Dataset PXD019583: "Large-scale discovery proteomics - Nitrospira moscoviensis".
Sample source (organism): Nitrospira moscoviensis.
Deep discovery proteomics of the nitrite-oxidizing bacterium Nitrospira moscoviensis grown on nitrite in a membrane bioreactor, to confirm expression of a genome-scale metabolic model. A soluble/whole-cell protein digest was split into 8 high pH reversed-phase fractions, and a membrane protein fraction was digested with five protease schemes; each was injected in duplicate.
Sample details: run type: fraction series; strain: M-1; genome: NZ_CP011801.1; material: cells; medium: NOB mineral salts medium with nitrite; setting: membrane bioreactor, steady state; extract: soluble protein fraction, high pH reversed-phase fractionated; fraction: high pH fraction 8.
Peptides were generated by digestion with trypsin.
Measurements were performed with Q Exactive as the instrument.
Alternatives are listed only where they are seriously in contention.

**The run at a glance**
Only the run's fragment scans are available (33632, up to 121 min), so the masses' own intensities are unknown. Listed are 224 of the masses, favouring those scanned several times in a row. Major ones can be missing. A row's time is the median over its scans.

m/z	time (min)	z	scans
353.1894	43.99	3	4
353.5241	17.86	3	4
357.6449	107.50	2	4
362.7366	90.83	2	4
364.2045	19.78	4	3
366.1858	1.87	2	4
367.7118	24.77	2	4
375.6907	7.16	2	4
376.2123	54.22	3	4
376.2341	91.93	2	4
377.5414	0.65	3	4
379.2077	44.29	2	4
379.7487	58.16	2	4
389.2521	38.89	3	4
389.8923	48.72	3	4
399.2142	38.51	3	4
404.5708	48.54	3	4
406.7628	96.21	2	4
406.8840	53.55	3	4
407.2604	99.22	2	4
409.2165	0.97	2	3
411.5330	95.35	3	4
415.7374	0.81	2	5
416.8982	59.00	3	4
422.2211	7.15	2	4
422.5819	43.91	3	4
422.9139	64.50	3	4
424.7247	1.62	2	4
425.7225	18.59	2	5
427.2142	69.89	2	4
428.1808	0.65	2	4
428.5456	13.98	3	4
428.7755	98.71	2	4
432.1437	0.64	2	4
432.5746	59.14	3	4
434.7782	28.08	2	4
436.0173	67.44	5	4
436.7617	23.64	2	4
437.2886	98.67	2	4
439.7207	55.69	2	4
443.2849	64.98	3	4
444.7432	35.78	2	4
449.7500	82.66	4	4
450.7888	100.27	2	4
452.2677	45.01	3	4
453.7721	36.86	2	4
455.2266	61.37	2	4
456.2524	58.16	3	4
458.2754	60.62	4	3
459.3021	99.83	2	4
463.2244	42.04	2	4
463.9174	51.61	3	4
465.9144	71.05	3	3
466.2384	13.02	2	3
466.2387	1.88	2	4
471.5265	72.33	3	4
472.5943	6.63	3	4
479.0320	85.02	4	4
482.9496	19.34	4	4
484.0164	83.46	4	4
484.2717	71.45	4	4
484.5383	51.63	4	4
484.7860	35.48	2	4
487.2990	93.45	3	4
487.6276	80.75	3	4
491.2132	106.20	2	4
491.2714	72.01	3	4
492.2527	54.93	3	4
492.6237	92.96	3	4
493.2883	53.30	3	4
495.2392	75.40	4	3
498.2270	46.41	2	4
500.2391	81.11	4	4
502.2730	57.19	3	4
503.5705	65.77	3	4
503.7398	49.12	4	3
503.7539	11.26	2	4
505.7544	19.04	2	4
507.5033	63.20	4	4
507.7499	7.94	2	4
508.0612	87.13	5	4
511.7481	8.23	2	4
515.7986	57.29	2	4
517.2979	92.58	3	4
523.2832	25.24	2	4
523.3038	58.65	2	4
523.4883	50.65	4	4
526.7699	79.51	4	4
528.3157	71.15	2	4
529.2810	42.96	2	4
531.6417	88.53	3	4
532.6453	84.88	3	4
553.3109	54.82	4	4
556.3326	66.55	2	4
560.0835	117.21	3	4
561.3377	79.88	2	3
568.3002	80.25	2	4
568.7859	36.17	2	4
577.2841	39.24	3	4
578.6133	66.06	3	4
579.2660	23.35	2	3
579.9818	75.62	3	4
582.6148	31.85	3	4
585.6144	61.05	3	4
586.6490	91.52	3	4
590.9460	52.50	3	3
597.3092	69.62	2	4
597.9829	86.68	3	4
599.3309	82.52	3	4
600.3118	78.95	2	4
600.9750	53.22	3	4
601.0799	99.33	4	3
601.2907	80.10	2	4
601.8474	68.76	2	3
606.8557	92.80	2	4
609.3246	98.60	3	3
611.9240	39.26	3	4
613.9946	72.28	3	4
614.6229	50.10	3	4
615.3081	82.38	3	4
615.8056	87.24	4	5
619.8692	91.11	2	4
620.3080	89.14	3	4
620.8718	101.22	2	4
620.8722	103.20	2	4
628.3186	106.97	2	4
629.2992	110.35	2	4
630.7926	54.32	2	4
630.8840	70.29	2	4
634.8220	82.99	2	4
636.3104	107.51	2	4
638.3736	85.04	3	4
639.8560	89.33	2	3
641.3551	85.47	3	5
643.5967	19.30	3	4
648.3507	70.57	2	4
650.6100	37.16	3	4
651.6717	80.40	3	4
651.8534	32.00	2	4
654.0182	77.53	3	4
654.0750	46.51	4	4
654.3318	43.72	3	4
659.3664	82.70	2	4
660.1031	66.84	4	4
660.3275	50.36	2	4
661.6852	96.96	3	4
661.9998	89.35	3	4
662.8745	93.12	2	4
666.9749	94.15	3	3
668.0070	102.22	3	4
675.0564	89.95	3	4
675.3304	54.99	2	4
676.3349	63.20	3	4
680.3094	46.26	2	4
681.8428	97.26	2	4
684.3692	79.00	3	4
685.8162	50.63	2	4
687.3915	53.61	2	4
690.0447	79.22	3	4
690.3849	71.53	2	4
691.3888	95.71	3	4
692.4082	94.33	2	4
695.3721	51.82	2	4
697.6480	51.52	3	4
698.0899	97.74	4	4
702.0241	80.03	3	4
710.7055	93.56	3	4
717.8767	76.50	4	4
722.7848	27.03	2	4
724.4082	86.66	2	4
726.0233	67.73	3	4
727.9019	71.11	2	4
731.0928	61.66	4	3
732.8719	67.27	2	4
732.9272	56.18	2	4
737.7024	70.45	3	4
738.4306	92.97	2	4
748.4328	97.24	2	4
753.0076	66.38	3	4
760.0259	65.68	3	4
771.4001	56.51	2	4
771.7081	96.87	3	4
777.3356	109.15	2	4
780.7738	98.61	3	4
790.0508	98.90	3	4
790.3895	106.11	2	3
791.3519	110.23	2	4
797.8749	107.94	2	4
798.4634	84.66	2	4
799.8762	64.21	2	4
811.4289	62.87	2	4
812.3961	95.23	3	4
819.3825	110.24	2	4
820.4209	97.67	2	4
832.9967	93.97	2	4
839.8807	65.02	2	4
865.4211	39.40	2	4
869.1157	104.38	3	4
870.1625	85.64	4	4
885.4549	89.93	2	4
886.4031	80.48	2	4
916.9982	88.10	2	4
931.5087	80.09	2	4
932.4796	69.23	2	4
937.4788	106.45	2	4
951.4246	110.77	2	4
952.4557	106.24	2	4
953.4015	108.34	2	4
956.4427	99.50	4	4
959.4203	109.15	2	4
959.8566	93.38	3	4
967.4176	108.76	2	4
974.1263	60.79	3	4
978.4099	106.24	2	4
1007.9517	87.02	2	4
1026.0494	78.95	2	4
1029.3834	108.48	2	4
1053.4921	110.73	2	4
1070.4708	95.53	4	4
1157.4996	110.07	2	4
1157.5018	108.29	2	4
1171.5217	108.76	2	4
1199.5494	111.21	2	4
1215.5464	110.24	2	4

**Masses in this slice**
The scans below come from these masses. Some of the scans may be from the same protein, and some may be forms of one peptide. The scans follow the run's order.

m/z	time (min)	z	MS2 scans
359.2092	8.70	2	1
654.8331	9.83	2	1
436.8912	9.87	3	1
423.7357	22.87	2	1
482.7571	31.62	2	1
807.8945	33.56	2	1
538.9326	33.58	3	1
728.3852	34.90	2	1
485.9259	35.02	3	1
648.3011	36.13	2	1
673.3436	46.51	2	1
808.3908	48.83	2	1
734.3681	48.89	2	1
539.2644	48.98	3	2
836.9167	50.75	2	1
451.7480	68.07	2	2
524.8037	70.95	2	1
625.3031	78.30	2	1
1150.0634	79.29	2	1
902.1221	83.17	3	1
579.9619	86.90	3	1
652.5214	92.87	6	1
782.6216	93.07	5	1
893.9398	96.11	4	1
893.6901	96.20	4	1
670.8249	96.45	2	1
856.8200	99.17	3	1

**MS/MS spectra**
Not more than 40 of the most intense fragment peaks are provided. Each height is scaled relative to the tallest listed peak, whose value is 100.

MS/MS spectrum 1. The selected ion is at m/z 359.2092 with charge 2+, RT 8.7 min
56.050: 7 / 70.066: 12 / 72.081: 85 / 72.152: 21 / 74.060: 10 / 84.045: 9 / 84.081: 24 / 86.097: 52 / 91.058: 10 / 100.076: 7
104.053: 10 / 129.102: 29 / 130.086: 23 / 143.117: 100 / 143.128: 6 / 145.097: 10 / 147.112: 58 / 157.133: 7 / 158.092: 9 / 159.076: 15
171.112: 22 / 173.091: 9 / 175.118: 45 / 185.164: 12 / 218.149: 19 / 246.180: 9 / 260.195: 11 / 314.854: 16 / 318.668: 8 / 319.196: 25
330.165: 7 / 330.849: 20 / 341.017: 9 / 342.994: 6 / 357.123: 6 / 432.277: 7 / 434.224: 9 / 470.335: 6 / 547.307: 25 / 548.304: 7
Identified fragments:
147.11	y1 +K
218.15	y2 +A
319.20	y3 +T
434.22	y4 +D
547.31	y5 +L
171.11	b2 +AV
129.10	y1-H2O
130.09	y1-NH3
143.12	a2
145.10	internal TA-CO
173.09	internal TA
330.17	internal LDT
72.08	immonium V
74.06	immonium T
84.08	immonium K-NH3
86.10	immonium L/I
Top hit: AVLDTAK
Conf.: almost certain, 99%
From: Cysteine desulfurase IscS (iscS, A0A0K2GIC1)

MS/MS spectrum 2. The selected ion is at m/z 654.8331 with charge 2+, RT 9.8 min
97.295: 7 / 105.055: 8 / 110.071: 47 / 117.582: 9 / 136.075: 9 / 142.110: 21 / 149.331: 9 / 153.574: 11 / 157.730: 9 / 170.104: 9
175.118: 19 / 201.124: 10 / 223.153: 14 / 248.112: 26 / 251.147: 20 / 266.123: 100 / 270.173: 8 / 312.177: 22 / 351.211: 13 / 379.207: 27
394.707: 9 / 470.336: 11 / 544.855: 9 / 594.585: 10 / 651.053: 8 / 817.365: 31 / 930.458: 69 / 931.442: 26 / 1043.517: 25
Identified fragments:
175.12	y1 +R
312.18	y2 +H
930.46	y8
266.12	b3 +GAH
379.21	b4 +I
248.11	b3-H2O
351.21	a4
223.15	internal HI-CO
251.15	internal HI
110.07	immonium H
Top hit: GAHIITSSTEHR
Conf.: highly likely, 90%
From: Cysteine desulfurase IscS (iscS, A0A0K2GIC1)

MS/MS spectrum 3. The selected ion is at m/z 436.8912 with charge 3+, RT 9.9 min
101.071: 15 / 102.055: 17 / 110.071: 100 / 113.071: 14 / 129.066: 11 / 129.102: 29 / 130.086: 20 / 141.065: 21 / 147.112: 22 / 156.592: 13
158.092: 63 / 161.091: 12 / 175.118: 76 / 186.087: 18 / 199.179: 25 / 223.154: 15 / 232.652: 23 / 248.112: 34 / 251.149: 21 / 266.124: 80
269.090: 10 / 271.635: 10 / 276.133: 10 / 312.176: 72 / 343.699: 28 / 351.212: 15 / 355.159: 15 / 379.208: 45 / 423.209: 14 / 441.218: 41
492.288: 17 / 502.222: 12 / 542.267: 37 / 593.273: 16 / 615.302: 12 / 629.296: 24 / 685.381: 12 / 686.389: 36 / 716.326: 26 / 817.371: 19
Same neutral mass as scan 2, in a different charge state and at about the same time. The peaks in common include scan 2's b3, b4, y1 and y2.
Identified fragments:
175.12	y1 +R
312.18	y2 +H
156.59	y2++
441.22	y3 +E
542.27	y4 +T
271.64	y4++
629.30	y5 +S
716.33	y6 +S
817.37	y7 +T
129.07	b2 +GA
266.12	b3 +H
379.21	b4 +I
492.29	b5 +I
158.09	y1-NH3
423.21	y3-H2O
248.11	b3-H2O
101.07	a2
351.21	a4
223.15	internal HI-CO
251.15	internal HI
102.06	immonium E
110.07	immonium H
Top hit: GAHIITSSTEHR
Conf.: almost certain, 99%
From: Cysteine desulfurase IscS (iscS, A0A0K2GIC1)

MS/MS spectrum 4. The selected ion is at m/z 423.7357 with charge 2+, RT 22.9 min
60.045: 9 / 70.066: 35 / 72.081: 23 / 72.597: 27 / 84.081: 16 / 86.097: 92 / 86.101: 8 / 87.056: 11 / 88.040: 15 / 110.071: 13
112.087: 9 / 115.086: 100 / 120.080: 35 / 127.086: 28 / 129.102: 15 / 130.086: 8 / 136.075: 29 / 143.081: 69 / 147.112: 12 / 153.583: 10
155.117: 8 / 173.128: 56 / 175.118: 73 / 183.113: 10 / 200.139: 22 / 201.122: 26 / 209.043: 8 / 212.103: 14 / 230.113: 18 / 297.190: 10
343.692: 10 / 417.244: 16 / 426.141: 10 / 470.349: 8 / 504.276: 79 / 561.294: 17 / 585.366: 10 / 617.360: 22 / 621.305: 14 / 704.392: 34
Identified fragments:
175.12	y1 +R
417.24	y3 +IE
504.28	y4 +S
617.36	y5 +L
704.39	y6 +S
143.08	b2 +AA
230.11	b3 +S
343.69	y6-H2O++
212.10	b3-H2O
115.09	a2
173.13	internal SL-CO
183.11	internal SL-H2O
201.12	internal SL
60.05	immonium S
86.10	immonium L/I
112.09	immonium R-NH3
Top hit: AASLSIER
Conf.: almost certain, 99%
From: Putative heavy metal efflux pump protein CzcC (NITMOv2_2911, A0A0K2GFD8)

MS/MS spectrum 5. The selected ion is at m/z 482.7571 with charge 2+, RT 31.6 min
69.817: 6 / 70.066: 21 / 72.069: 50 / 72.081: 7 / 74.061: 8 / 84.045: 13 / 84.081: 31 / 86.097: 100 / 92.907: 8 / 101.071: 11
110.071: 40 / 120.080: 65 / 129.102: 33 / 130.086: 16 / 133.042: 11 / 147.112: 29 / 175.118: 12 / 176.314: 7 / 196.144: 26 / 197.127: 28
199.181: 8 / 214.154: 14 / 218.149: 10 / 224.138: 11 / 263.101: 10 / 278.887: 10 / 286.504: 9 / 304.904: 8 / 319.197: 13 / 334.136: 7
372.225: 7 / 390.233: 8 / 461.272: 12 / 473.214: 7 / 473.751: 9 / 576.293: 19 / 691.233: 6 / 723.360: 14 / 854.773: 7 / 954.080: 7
Identified fragments:
147.11	y1 +K
218.15	y2 +A
319.20	y3 +T
390.23	y4 +A
461.27	y5 +A
576.29	y6 +D
723.36	y7 +F
129.10	y1-H2O
130.09	y1-NH3
372.23	y4-H2O
224.14	b2-H2O
101.07	a1
214.15	a2
473.75	prec-H2O++
263.10	internal FD
334.14	internal FDA
74.06	immonium T
84.05	immonium Q-NH3
84.08	immonium K-NH3
86.10	immonium L/I
120.08	immonium F
Top hit: QLFDAATAK
Conf.: almost certain, 99%
From: Putative heavy metal efflux pump protein CzcC (NITMOv2_2911, A0A0K2GFD8)

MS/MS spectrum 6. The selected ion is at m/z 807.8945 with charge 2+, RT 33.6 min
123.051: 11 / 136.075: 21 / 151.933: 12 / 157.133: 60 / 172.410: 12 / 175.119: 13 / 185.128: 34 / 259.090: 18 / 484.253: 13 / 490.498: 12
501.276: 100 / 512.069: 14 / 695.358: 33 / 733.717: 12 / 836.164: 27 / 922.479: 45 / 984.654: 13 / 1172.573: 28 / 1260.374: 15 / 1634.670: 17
Identified fragments:
175.12	y1 +R
501.28	y4 +PTQ
695.36	y6 +GH
922.48	y8 +LN
1172.57	y10 +SY
185.13	b2 +AL
484.25	y4-NH3
157.13	a2
259.09	internal EE
136.08	immonium Y
Top hit: ALEESYLNGHPTQR
Conf.: highly likely, 90%
From: Cysteine desulfurase IscS (iscS, A0A0K2GIC1)

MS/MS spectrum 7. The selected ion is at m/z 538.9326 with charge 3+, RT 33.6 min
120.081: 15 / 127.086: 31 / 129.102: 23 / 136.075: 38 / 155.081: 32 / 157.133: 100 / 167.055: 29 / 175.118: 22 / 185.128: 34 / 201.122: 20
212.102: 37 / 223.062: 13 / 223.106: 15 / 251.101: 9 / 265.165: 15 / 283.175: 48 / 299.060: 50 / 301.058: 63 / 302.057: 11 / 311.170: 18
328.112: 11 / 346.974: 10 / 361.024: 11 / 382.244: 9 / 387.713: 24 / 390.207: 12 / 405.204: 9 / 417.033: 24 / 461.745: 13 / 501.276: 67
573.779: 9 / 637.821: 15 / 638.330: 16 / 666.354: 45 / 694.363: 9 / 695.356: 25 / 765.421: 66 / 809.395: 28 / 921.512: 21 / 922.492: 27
Same neutral mass as scan 6, in a different charge state and at about the same time. Shared peaks include that scan's b2, y1, y4 and y6.
Identified fragments:
175.12	y1 +R
501.28	y4 +PTQ
638.33	y5 +H
695.36	y6 +G
809.40	y7 +N
405.20	y7++
461.75	y8++ +L
185.13	b2 +AL
157.13	a2
136.08	immonium Y
Top hit: ALEESYLNGHPTQR
Conf.: almost certain, 99%
From: Cysteine desulfurase IscS (iscS, A0A0K2GIC1)
Likely co-fragmented peptide: GPGVVYIQSR, 2+, precursor 538.30. Ions: b2 155.08, b3 212.10, b4 311.17, y3 390.21, y5 666.35, y6 765.42, y8 921.51

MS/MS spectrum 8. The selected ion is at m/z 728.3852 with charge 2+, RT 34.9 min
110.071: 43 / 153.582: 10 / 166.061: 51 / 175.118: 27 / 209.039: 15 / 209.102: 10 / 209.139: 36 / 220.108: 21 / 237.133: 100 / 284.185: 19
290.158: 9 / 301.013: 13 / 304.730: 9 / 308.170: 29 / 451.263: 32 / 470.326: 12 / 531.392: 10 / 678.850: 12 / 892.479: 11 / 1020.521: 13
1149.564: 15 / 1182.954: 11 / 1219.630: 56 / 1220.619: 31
Identified fragments:
175.12	y1 +R
451.26	y3 +LY
892.48	y7
1219.63	y10 +AQQ
678.85	y11++ +H
237.13	b2 +VH
308.17	b3 +A
290.16	b3-H2O
209.14	a2
209.10	internal HA
110.07	immonium H
Top hit: VHAQQQVVDLYR
Conf.: almost certain, 99%
From: Putative heavy metal efflux pump protein CzcC (NITMOv2_2911, A0A0K2GFD8)

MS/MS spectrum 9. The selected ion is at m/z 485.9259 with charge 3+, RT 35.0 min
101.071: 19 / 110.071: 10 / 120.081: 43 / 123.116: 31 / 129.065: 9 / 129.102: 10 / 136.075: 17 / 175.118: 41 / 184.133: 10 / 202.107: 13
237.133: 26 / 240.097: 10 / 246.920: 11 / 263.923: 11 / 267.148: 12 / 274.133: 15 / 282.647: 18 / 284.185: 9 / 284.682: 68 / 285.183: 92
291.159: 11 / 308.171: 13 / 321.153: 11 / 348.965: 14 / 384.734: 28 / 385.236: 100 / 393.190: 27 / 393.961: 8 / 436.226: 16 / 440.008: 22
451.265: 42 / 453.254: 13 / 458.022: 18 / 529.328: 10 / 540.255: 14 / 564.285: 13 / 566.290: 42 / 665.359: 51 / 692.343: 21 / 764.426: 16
Same neutral mass as scan 8, in a different charge state and at about the same time. Shared peaks include that scan's b2, b3, y1 and y3.
Identified fragments:
175.12	y1 +R
451.27	y3 +LY
566.29	y4 +D
665.36	y5 +V
764.43	y6 +V
237.13	b2 +VH
308.17	b3 +A
436.23	b4 +Q
564.29	b5 +Q
282.65	b5++
692.34	b6 +Q
321.15	y2-NH3
274.13	b5-NH3++
101.07	immonium Q
110.07	immonium H
136.08	immonium Y
Top hit: VHAQQQVVDLYR
Conf.: almost certain, 99%
From: Putative heavy metal efflux pump protein CzcC (NITMOv2_2911, A0A0K2GFD8)

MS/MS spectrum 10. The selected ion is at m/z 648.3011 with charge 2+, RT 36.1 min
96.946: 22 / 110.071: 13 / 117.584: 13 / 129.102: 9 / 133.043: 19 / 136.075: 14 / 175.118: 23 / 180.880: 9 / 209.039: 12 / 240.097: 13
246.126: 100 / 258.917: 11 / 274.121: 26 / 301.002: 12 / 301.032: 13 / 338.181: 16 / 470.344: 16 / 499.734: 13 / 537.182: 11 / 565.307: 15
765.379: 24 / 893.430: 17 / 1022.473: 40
Identified fragments:
175.12	y1 +R
338.18	y2 +Y
565.31	y4 +QV
765.38	y6 +AE
274.12	b2 +C[Carbamidomethyl]L
133.04	a1
246.13	a2
136.08	immonium Y
Top hit: C[Carbamidomethyl]LEQAEQVYR
Conf.: almost certain, 99%
From: Putative Phosphoribosyltransferase (NITMOv2_3934, A0A0K2GHH7)

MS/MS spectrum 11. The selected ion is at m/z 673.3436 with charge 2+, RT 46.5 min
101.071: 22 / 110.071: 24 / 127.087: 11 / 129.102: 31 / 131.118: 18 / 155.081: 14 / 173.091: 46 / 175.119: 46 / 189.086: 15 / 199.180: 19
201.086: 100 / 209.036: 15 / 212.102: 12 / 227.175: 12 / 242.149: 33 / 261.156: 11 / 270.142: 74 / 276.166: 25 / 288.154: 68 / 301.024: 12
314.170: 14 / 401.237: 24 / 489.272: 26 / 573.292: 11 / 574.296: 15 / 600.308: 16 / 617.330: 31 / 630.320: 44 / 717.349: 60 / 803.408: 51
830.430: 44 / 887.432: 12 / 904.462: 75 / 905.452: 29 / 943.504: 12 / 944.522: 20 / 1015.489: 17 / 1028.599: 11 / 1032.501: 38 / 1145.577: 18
Identified fragments:
175.12	y1 +R
276.17	y2 +T
489.27	y4 +NV
617.33	y5 +Q
803.41	y6 +W
904.46	y7 +T
201.09	b2 +AE
314.17	b3 +L
600.31	y5-NH3
887.43	y7-NH3
1015.49	y8-NH3
173.09	a2
101.07	immonium Q
Top hit: AELQTWQNVTR
Conf.: almost certain, 99%
From: Putative heavy metal efflux pump protein CzcC (NITMOv2_2911, A0A0K2GFD8)
Likely co-fragmented peptide: TSVLIISGPNTGGK, 2+, precursor 672.38. Ions: b2 189.09, y3 261.16, b3 288.15, b4 401.24, y7 630.32, y8 717.35, y9 830.43

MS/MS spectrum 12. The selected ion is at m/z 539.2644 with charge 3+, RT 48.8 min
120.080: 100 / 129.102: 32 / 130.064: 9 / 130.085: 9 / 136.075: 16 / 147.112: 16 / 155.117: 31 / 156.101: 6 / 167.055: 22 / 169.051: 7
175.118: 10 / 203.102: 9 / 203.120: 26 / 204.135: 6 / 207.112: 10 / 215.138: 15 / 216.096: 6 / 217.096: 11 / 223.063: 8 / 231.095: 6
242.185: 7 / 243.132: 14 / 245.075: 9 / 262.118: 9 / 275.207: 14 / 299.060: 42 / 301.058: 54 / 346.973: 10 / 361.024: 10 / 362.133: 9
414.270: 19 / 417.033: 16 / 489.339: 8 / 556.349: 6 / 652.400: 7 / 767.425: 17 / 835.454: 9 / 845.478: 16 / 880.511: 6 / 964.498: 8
Identified fragments:
147.11	y1 +K
275.21	y2 +K
489.34	y4 +TI
652.40	y5 +Y
767.43	y6 +D
880.51	y7 +I
262.12	b2 +FN
129.10	y1-H2O
130.09	y1-NH3
120.08	immonium F
136.08	immonium Y
Top hit: FNTEDEIDYTIKK
Conf.: almost certain, 99%
From: Cysteine desulfurase IscS (iscS, A0A0K2GIC1)

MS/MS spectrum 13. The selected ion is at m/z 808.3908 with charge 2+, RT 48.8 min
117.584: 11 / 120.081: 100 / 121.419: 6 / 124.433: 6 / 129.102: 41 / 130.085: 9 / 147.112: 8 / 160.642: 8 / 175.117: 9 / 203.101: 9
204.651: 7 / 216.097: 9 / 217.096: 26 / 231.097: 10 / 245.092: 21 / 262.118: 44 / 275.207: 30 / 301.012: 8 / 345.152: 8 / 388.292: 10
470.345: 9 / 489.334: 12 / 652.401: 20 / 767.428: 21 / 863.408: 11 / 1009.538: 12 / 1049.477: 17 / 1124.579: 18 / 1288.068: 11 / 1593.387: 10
Same neutral mass as scan 12, at another charge and at about the same time. The peaks in common include that scan's b2, y1, y2, y4, y5 and y6.
Identified fragments:
147.11	y1 +K
275.21	y2 +K
388.29	y3 +I
489.33	y4 +T
652.40	y5 +Y
767.43	y6 +D
1124.58	y9 +DEI
262.12	b2 +FN
129.10	y1-H2O
130.09	y1-NH3
245.09	b2-NH3
345.15	b3-H2O
203.10	internal TE-CO
216.10	internal NT
231.10	internal TE
120.08	immonium F
Top hit: FNTEDEIDYTIKK
Conf.: almost certain, 99%
From: Cysteine desulfurase IscS (iscS, A0A0K2GIC1)

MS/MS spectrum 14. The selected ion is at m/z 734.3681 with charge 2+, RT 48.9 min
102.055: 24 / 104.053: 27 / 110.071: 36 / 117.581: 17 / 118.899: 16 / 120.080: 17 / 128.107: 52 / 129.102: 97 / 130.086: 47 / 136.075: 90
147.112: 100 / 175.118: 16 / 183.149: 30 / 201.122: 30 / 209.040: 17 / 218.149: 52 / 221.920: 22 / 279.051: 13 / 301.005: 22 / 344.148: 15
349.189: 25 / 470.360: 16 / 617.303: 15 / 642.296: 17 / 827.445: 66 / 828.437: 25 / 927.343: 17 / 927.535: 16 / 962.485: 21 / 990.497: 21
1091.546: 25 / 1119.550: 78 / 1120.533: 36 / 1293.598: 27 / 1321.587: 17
Identified fragments:
147.11	y1 +K
218.15	y2 +A
349.19	y3 +M
617.30	b5
827.45	b7 +PL
990.50	b8 +Y
1119.55	b9 +E
129.10	y1-H2O
130.09	y1-NH3
201.12	y2-NH3
1091.55	a9
102.06	immonium E
104.05	immonium M
136.08	immonium Y
Top hit: LREMSPLYEMAK
Conf.: almost certain, 99%
From: Cysteine desulfurase IscS (iscS, A0A0K2GIC1)

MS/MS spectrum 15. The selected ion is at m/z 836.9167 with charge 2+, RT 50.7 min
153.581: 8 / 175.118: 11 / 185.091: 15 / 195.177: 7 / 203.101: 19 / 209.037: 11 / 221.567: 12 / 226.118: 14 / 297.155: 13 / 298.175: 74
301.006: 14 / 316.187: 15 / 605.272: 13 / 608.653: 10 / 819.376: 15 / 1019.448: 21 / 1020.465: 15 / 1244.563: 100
Identified fragments:
175.12	y1 +R
819.38	y7
1019.45	y9 +AE
1244.56	y11 +PQ
203.10	b2 +TT
316.19	b3 +I
185.09	b2-H2O
298.18	b3-H2O
226.12	internal PQ
297.16	internal PQA
Top hit: TTILPQAEQNMEAAR
Conf.: highly likely, 90%
From: Putative heavy metal efflux pump protein CzcC (NITMOv2_2911, A0A0K2GFD8)

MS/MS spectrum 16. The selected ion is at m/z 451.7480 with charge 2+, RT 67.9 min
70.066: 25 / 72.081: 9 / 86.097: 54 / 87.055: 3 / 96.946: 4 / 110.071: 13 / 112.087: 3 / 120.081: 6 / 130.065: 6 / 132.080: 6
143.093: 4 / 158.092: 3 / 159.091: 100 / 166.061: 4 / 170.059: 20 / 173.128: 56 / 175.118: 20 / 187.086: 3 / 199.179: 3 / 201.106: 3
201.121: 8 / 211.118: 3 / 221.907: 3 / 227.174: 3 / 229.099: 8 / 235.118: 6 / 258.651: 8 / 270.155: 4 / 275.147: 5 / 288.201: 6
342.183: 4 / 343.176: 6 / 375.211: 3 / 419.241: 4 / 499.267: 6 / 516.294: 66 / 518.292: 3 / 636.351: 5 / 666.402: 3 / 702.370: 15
Identified fragments:
175.12	y1 +R
288.20	y2 +L
419.24	y3 +M
516.29	y4 +P
258.65	y4++
702.37	y5 +W
201.12	b2 +SL
158.09	y1-NH3
499.27	y4-NH3
343.18	y5-NH3++
173.13	a2
201.11	internal PM-CO
229.10	internal PM
342.18	internal PML
70.07	immonium P
86.10	immonium L/I
112.09	immonium R-NH3
159.09	immonium W
Top hit: SLWPMLR
Conf.: almost certain, 99%
From: Nucleotidyl transferase AbiEii/AbiGii toxin family protein (NITMOv2_4336, A0A0K2GJ99)

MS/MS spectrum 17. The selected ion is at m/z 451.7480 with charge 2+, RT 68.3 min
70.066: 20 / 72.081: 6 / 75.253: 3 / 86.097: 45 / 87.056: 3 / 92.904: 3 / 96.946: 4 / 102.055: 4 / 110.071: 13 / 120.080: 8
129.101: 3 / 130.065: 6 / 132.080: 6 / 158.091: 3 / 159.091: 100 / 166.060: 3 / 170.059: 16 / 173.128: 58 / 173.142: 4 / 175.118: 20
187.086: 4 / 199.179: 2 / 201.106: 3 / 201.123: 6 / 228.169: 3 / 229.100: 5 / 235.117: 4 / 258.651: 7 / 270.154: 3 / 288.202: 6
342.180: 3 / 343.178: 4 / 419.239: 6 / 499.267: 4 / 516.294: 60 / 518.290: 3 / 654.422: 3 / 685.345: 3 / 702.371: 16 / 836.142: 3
Same precursor as scan 16 and at about the same time. The peaks in common include that scan's b2, y1, y2, y3, y4, y4++ and y5.
Identified fragments:
175.12	y1 +R
288.20	y2 +L
419.24	y3 +M
516.29	y4 +P
258.65	y4++
702.37	y5 +W
201.12	b2 +SL
158.09	y1-NH3
499.27	y4-NH3
685.35	y5-NH3
343.18	y5-NH3++
173.13	a2
201.11	internal PM-CO
229.10	internal PM
342.18	internal PML
70.07	immonium P
86.10	immonium L/I
159.09	immonium W
Top hit: SLWPMLR
Conf.: almost certain, 99%
From: Nucleotidyl transferase AbiEii/AbiGii toxin family protein (NITMOv2_4336, A0A0K2GJ99)

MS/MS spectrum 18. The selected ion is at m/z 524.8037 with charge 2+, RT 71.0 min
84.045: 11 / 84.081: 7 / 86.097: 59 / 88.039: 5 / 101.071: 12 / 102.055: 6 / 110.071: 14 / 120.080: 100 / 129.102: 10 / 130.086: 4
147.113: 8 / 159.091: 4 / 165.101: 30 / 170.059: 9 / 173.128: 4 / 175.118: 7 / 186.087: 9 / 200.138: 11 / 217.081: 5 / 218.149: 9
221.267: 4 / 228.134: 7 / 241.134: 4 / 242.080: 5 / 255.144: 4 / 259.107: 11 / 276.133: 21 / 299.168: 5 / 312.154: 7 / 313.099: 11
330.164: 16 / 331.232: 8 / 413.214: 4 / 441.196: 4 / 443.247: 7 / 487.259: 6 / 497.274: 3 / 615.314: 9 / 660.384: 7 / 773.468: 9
Identified fragments:
147.11	y1 +K
218.15	y2 +A
331.23	y3 +L
660.38	y6 +SEL
773.47	y7 +I
276.13	b2 +FQ
129.10	y1-H2O
130.09	y1-NH3
200.14	y2-H2O
259.11	b2-NH3
217.08	internal SE
312.15	internal ISE-H2O
330.16	internal ISE
443.25	internal ISEL
84.05	immonium E-H2O
84.08	immonium K-NH3
86.10	immonium L/I
101.07	immonium Q
102.06	immonium E
120.08	immonium F
Top hit: FQISELLAK
Conf.: almost certain, 99%
From: Putative heavy metal efflux pump protein CzcC (NITMOv2_2911, A0A0K2GFD8)

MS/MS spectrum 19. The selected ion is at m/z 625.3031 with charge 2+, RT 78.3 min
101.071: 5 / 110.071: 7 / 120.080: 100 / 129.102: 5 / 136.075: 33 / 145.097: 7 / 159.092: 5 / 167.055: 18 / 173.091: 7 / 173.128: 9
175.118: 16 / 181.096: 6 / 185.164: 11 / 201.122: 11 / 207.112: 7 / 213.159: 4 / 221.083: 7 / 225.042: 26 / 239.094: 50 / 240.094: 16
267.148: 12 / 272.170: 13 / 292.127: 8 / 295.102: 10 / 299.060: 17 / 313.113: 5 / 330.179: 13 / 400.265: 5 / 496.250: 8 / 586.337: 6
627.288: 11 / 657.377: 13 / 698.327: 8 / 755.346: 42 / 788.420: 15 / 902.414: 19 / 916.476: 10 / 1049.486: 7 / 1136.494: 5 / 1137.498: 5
Identified fragments:
175.12	y1 +R
496.25	y4 +TYG
627.29	y5 +M
698.33	y6 +A
755.35	y7 +G
902.41	y8 +F
1049.49	y9 +F
201.12	b2 +LS
330.18	b3-H2O
173.13	a2
120.08	immonium F
136.08	immonium Y
Top hit: LSFFGAMTYGR
Conf.: almost certain, 99%
From: Nucleotidyl transferase AbiEii/AbiGii toxin family protein (NITMOv2_4336, A0A0K2GJ99)

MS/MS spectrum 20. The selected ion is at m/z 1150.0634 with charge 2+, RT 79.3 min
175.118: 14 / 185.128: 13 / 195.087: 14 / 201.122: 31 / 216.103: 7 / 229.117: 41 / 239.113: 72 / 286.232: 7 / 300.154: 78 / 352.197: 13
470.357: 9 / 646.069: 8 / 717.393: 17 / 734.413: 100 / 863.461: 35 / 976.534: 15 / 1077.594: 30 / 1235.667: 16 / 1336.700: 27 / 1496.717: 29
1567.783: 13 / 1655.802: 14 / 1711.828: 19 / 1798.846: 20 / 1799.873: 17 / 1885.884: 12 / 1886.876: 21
Identified fragments:
175.12	y1 +R
734.41	y6
863.46	y7 +E
976.53	y8 +L
1077.59	y9 +T
1235.67	y11 +SA
1336.70	y12 +T
1496.72	y13 +C[Carbamidomethyl]
1567.78	y14 +A
1711.83	y16 +GS
1798.85	y17 +S
1885.88	y18 +S
229.12	b2 +DI
300.15	b3 +A
717.39	y6-NH3
201.12	a2
185.13	internal IA
1886.88	y18 13C
Top hit: DIALSSGSAC[Carbamidomethyl]TSATLEPSYVLR as its M+1 isotope
Conf.: almost certain, 99%
From: Cysteine desulfurase IscS (iscS, A0A0K2GIC1)

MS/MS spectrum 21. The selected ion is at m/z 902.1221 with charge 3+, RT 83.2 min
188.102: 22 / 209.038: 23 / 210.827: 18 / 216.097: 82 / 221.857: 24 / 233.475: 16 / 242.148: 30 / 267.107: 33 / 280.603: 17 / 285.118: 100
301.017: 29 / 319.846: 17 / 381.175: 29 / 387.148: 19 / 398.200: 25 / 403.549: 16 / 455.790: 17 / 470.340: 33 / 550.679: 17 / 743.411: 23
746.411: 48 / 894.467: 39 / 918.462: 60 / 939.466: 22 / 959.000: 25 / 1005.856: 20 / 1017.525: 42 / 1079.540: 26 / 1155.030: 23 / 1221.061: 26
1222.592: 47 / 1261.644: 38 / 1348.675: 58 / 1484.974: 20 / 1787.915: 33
Identified fragments:
746.41	y7
918.46	y9 +GD
1017.53	y10 +V
1261.64	y12 +ML
1348.68	y13 +S
1787.92	y17
894.47	y17++
959.00	y18++ +E
216.10	b2 +NT
285.12	b3-H2O
398.20	b4-H2O
188.10	a2
242.15	internal IQ
387.15	internal QEE
Top hit: NTSIIQEEPQTLSMLVGDSAGDRIK as its M+2 isotope
Conf.: highly likely, 85%
Next best: NTSIIQ[Deamidated]EEPQTLSMLVGDSAGDRIK as its M+1 isotope [less likely, 5%]
The 1 Da shift has two readings: isotope or deamidation.
From: Nucleotidyl transferase AbiEii/AbiGii toxin family protein (NITMOv2_4336, A0A0K2GJ99)

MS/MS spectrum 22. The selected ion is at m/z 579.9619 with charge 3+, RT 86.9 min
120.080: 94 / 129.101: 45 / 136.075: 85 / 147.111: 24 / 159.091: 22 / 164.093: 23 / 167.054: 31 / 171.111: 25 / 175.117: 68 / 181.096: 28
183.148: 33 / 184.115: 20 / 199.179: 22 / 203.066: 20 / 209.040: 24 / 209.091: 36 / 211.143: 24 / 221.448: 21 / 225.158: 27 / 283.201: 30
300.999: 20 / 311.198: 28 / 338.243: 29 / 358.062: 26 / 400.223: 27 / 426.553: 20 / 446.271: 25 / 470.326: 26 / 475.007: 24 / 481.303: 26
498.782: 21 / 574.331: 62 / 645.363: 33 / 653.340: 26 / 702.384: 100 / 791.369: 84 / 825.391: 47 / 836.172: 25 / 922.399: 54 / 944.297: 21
Identified fragments:
175.12	y1 +R
446.27	y4 +SLA
574.33	y6 +GA
645.36	y7 +A
702.38	y8 +G
791.37	b7
922.40	b8 +M
136.08	immonium Y
Top hit: DYRDVAAMLGAGASLAR as its M+1 isotope
Conf.: highly likely, 90%
From: Nucleotidyl transferase AbiEii/AbiGii toxin family protein (NITMOv2_4336, A0A0K2GJ99)

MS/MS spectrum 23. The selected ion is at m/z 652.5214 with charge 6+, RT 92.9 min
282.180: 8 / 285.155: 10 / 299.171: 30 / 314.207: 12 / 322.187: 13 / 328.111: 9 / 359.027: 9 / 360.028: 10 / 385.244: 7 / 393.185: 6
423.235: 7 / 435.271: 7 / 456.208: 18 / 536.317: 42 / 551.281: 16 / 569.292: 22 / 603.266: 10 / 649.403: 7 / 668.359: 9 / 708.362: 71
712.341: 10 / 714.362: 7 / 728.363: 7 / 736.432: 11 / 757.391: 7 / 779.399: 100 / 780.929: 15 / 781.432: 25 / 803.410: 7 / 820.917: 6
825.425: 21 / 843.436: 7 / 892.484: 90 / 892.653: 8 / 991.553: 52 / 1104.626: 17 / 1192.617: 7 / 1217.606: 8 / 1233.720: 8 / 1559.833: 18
Identified fragments:
322.19	y2 +FR
435.27	y3 +L
536.32	y4 +T
708.36	y6 +GD
779.40	y7 +A
892.48	y8 +L
991.55	y9 +V
1104.63	y10 +L
1559.83	y14
1192.62	y22++
299.17	b3 +IGQ
285.16	internal GQV
314.21	internal SLI
328.11	internal PDD
385.24	internal SLIA
393.19	internal HTPG
423.24	internal ALHT
456.21	internal PDDK
569.29	internal PDDKL
668.36	internal PDDKLV
Top hit: IGQVSLIALHTPGHTPGSVSFHLPDDKLVLAGDTLFR as its M+1 isotope
Conf.: highly likely, 90%
From: Putative Hydrolase, beta-lactamase-like (NITMOv2_3709, A0A0K2GGN3)

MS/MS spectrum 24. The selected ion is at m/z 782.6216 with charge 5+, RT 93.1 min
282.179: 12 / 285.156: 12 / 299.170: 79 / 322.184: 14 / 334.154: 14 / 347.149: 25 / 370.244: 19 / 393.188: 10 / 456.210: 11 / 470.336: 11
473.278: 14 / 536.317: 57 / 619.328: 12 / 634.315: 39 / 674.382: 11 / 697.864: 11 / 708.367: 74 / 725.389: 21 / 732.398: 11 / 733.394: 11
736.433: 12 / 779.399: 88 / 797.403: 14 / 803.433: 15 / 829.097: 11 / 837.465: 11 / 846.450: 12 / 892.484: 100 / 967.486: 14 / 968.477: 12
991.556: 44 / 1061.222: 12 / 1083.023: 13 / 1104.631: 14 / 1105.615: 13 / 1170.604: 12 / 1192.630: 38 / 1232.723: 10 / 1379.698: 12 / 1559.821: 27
Identified fragments:
322.18	y2 +FR
536.32	y4 +TL
708.37	y6 +GD
779.40	y7 +A
892.48	y8 +L
991.56	y9 +V
1104.63	y10 +L
1232.72	y11 +K
674.38	y12++ +D
1559.82	y14 +PD
1192.63	y22++
829.10	y23+++ +T
299.17	b3 +IGQ
634.32	y5-NH3
1379.70	y26-H2O++
803.43	b16-NH3++
285.16	internal GQV
393.19	internal HTPG
Top hit: IGQVSLIALHTPGHTPGSVSFHLPDDKLVLAGDTLFR
Conf.: highly likely, 90%
From: Putative Hydrolase, beta-lactamase-like (NITMOv2_3709, A0A0K2GGN3)

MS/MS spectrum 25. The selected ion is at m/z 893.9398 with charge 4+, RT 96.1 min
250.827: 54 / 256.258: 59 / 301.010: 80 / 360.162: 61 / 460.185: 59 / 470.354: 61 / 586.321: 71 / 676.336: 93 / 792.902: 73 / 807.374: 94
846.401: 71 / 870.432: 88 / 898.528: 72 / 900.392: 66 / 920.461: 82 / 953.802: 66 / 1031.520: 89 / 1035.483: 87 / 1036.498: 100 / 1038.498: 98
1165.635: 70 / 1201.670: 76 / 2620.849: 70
Identified fragments:
676.34	y6
807.37	y7 +M
920.46	y8 +L
1035.48	y9 +D
900.39	b8
Top hit: GVLFHC[Carbamidomethyl]DATQGVGKIPVNVQDMGIDLMSFSAHK as its M+1 isotope
Conf.: about even, 55%
From: Cysteine desulfurase IscS (iscS, A0A0K2GIC1), if the peptide is right

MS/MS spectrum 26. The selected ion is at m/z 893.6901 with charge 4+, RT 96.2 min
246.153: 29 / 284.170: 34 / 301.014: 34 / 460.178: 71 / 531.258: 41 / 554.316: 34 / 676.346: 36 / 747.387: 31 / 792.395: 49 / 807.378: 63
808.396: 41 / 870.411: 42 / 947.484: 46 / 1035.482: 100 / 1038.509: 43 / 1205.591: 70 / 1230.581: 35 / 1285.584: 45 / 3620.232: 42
Identified fragments:
284.17	y2 +HK
676.35	y6
807.38	y7 +M
1035.48	y9 +DL
1205.59	y11 +GI
554.32	b5
1285.58	b12
792.40	b15++ +GKI
947.48	b18++ +PVN
Top hit: GVLFHC[Carbamidomethyl]DATQGVGKIPVNVQDMGIDLMSFSAHK
Conf.: highly likely, 90%
From: Cysteine desulfurase IscS (iscS, A0A0K2GIC1)

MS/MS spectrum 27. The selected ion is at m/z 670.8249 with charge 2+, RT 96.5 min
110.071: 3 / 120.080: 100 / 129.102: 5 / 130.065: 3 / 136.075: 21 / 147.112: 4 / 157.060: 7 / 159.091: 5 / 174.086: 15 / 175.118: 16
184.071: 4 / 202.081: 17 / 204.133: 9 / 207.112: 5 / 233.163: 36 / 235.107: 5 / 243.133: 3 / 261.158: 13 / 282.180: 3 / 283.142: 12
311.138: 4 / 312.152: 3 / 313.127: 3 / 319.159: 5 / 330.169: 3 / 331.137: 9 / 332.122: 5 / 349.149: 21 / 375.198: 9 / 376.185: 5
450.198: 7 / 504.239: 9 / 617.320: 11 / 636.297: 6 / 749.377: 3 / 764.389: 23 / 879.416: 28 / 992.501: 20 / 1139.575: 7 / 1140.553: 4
Identified fragments:
175.12	y1 +R
375.20	y3 +AE
504.24	y4 +E
617.32	y5 +L
764.39	y6 +F
879.42	y7 +D
992.50	y8 +L
1139.58	y9 +F
202.08	b2 +NS
349.15	b3 +F
184.07	b2-H2O
331.14	b3-H2O
332.12	b3-NH3
174.09	a2
207.11	internal SF-CO
233.16	internal FL-CO
235.11	internal SF
243.13	internal LE
261.16	internal FL
376.19	internal FLD
120.08	immonium F
Top hit: NSFLDFLEAER
Conf.: almost certain, 99%
From: Putative heavy metal efflux pump protein CzcC (NITMOv2_2911, A0A0K2GFD8)

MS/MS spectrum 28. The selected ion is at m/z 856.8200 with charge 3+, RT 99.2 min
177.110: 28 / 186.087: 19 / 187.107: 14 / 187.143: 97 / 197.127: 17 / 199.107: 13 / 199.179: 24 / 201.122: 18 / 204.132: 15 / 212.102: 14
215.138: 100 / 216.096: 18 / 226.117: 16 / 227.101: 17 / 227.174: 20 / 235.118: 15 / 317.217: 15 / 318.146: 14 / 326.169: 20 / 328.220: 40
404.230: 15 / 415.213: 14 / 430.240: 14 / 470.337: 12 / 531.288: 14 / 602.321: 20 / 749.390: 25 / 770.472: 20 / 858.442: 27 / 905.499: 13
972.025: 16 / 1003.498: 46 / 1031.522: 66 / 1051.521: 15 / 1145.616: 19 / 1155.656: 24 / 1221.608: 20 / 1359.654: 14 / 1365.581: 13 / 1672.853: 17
Identified fragments:
204.13	y2 +GK
317.22	y3 +I
770.47	y7
1155.66	y11
905.50	y17++
215.14	b2 +TI
328.22	b3 +L
187.11	y2-NH3
197.13	b2-H2O
187.14	a2
318.15	internal SVM
Top hit: TILISVMLANNEIGTINPVKEIGK as its M+1 isotope
Conf.: highly likely, 90%
From: Cysteine desulfurase IscS (iscS, A0A0K2GIC1)

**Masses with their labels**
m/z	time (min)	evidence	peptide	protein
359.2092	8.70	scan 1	AVLDTAK	iscS
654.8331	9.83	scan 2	GAHIITSSTEHR	iscS
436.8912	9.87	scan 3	GAHIITSSTEHR	iscS
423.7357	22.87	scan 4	AASLSIER	Putative heavy metal efflux pump protein CzcC (A0A0K2GFD8)
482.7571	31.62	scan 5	QLFDAATAK	Putative heavy metal efflux pump protein CzcC (A0A0K2GFD8)
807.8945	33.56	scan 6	ALEESYLNGHPTQR	iscS
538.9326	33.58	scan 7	ALEESYLNGHPTQR	iscS
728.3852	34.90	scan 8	VHAQQQVVDLYR	Putative heavy metal efflux pump protein CzcC (A0A0K2GFD8)
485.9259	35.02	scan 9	VHAQQQVVDLYR	Putative heavy metal efflux pump protein CzcC (A0A0K2GFD8)
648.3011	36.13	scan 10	C[Carbamidomethyl]LEQAEQVYR	Putative Phosphoribosyltransferase (A0A0K2GHH7)
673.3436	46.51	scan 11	AELQTWQNVTR	Putative heavy metal efflux pump protein CzcC (A0A0K2GFD8)
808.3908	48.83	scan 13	FNTEDEIDYTIKK	iscS
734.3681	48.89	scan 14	LREMSPLYEMAK	iscS
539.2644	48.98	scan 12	FNTEDEIDYTIKK	iscS
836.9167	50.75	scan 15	TTILPQAEQNMEAAR	Putative heavy metal efflux pump protein CzcC (A0A0K2GFD8)
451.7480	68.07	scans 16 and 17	SLWPMLR	Nucleotidyl transferase AbiEii/AbiGii toxin family protein (A0A0K2GJ99)
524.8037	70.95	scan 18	FQISELLAK	Putative heavy metal efflux pump protein CzcC (A0A0K2GFD8)
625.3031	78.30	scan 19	LSFFGAMTYGR	Nucleotidyl transferase AbiEii/AbiGii toxin family protein (A0A0K2GJ99)
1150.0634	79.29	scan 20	DIALSSGSAC[Carbamidomethyl]TSATLEPSYVLR as its M+1 isotope	iscS
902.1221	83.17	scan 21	NTSIIQEEPQTLSMLVGDSAGDRIK as its M+2 isotope	Nucleotidyl transferase AbiEii/AbiGii toxin family protein (A0A0K2GJ99)
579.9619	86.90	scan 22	DYRDVAAMLGAGASLAR as its M+1 isotope	Nucleotidyl transferase AbiEii/AbiGii toxin family protein (A0A0K2GJ99)
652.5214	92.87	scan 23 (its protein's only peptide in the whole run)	IGQVSLIALHTPGHTPGSVSFHLPDDKLVLAGDTLFR as its M+1 isotope	Putative Hydrolase, beta-lactamase-like (A0A0K2GGN3) (rests on one peptide)
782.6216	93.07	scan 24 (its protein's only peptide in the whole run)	IGQVSLIALHTPGHTPGSVSFHLPDDKLVLAGDTLFR	Putative Hydrolase, beta-lactamase-like (A0A0K2GGN3) (rests on one peptide)
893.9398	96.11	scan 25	GVLFHC[Carbamidomethyl]DATQGVGKIPVNVQDMGIDLMSFSAHK as its M+1 isotope (uncertain)	iscS, if the peptide is right
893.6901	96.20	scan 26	GVLFHC[Carbamidomethyl]DATQGVGKIPVNVQDMGIDLMSFSAHK	iscS
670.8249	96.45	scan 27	NSFLDFLEAER	Putative heavy metal efflux pump protein CzcC (A0A0K2GFD8)
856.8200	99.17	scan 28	TILISVMLANNEIGTINPVKEIGK as its M+1 isotope	iscS

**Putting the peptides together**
- Scans 1, 2, 3, 6, 7, 12, 13, 14, 20, 26 and 28: 8 peptides of Cysteine desulfurase IscS (iscS, A0A0K2GIC1). These scans cover residues 92-110, 144-167, 173-205, 284-297, 320-341, 361-373 and 381-392 of its 405 residues. Scan 25 may belong here too.
- Scans 4, 5, 8, 9, 11, 15, 18 and 27: 7 peptides of Putative heavy metal efflux pump protein CzcC (NITMOv2_2911, A0A0K2GFD8). These scans cover residues 166-174, 256-263, 329-375 and 383-393 of its 424 residues.
- Scans 16, 17, 19, 21 and 22: 4 peptides of Nucleotidyl transferase AbiEii/AbiGii toxin family protein (NITMOv2_4336, A0A0K2GJ99). These scans cover residues 15-21, 70-105 and 141-157 of its 225 residues.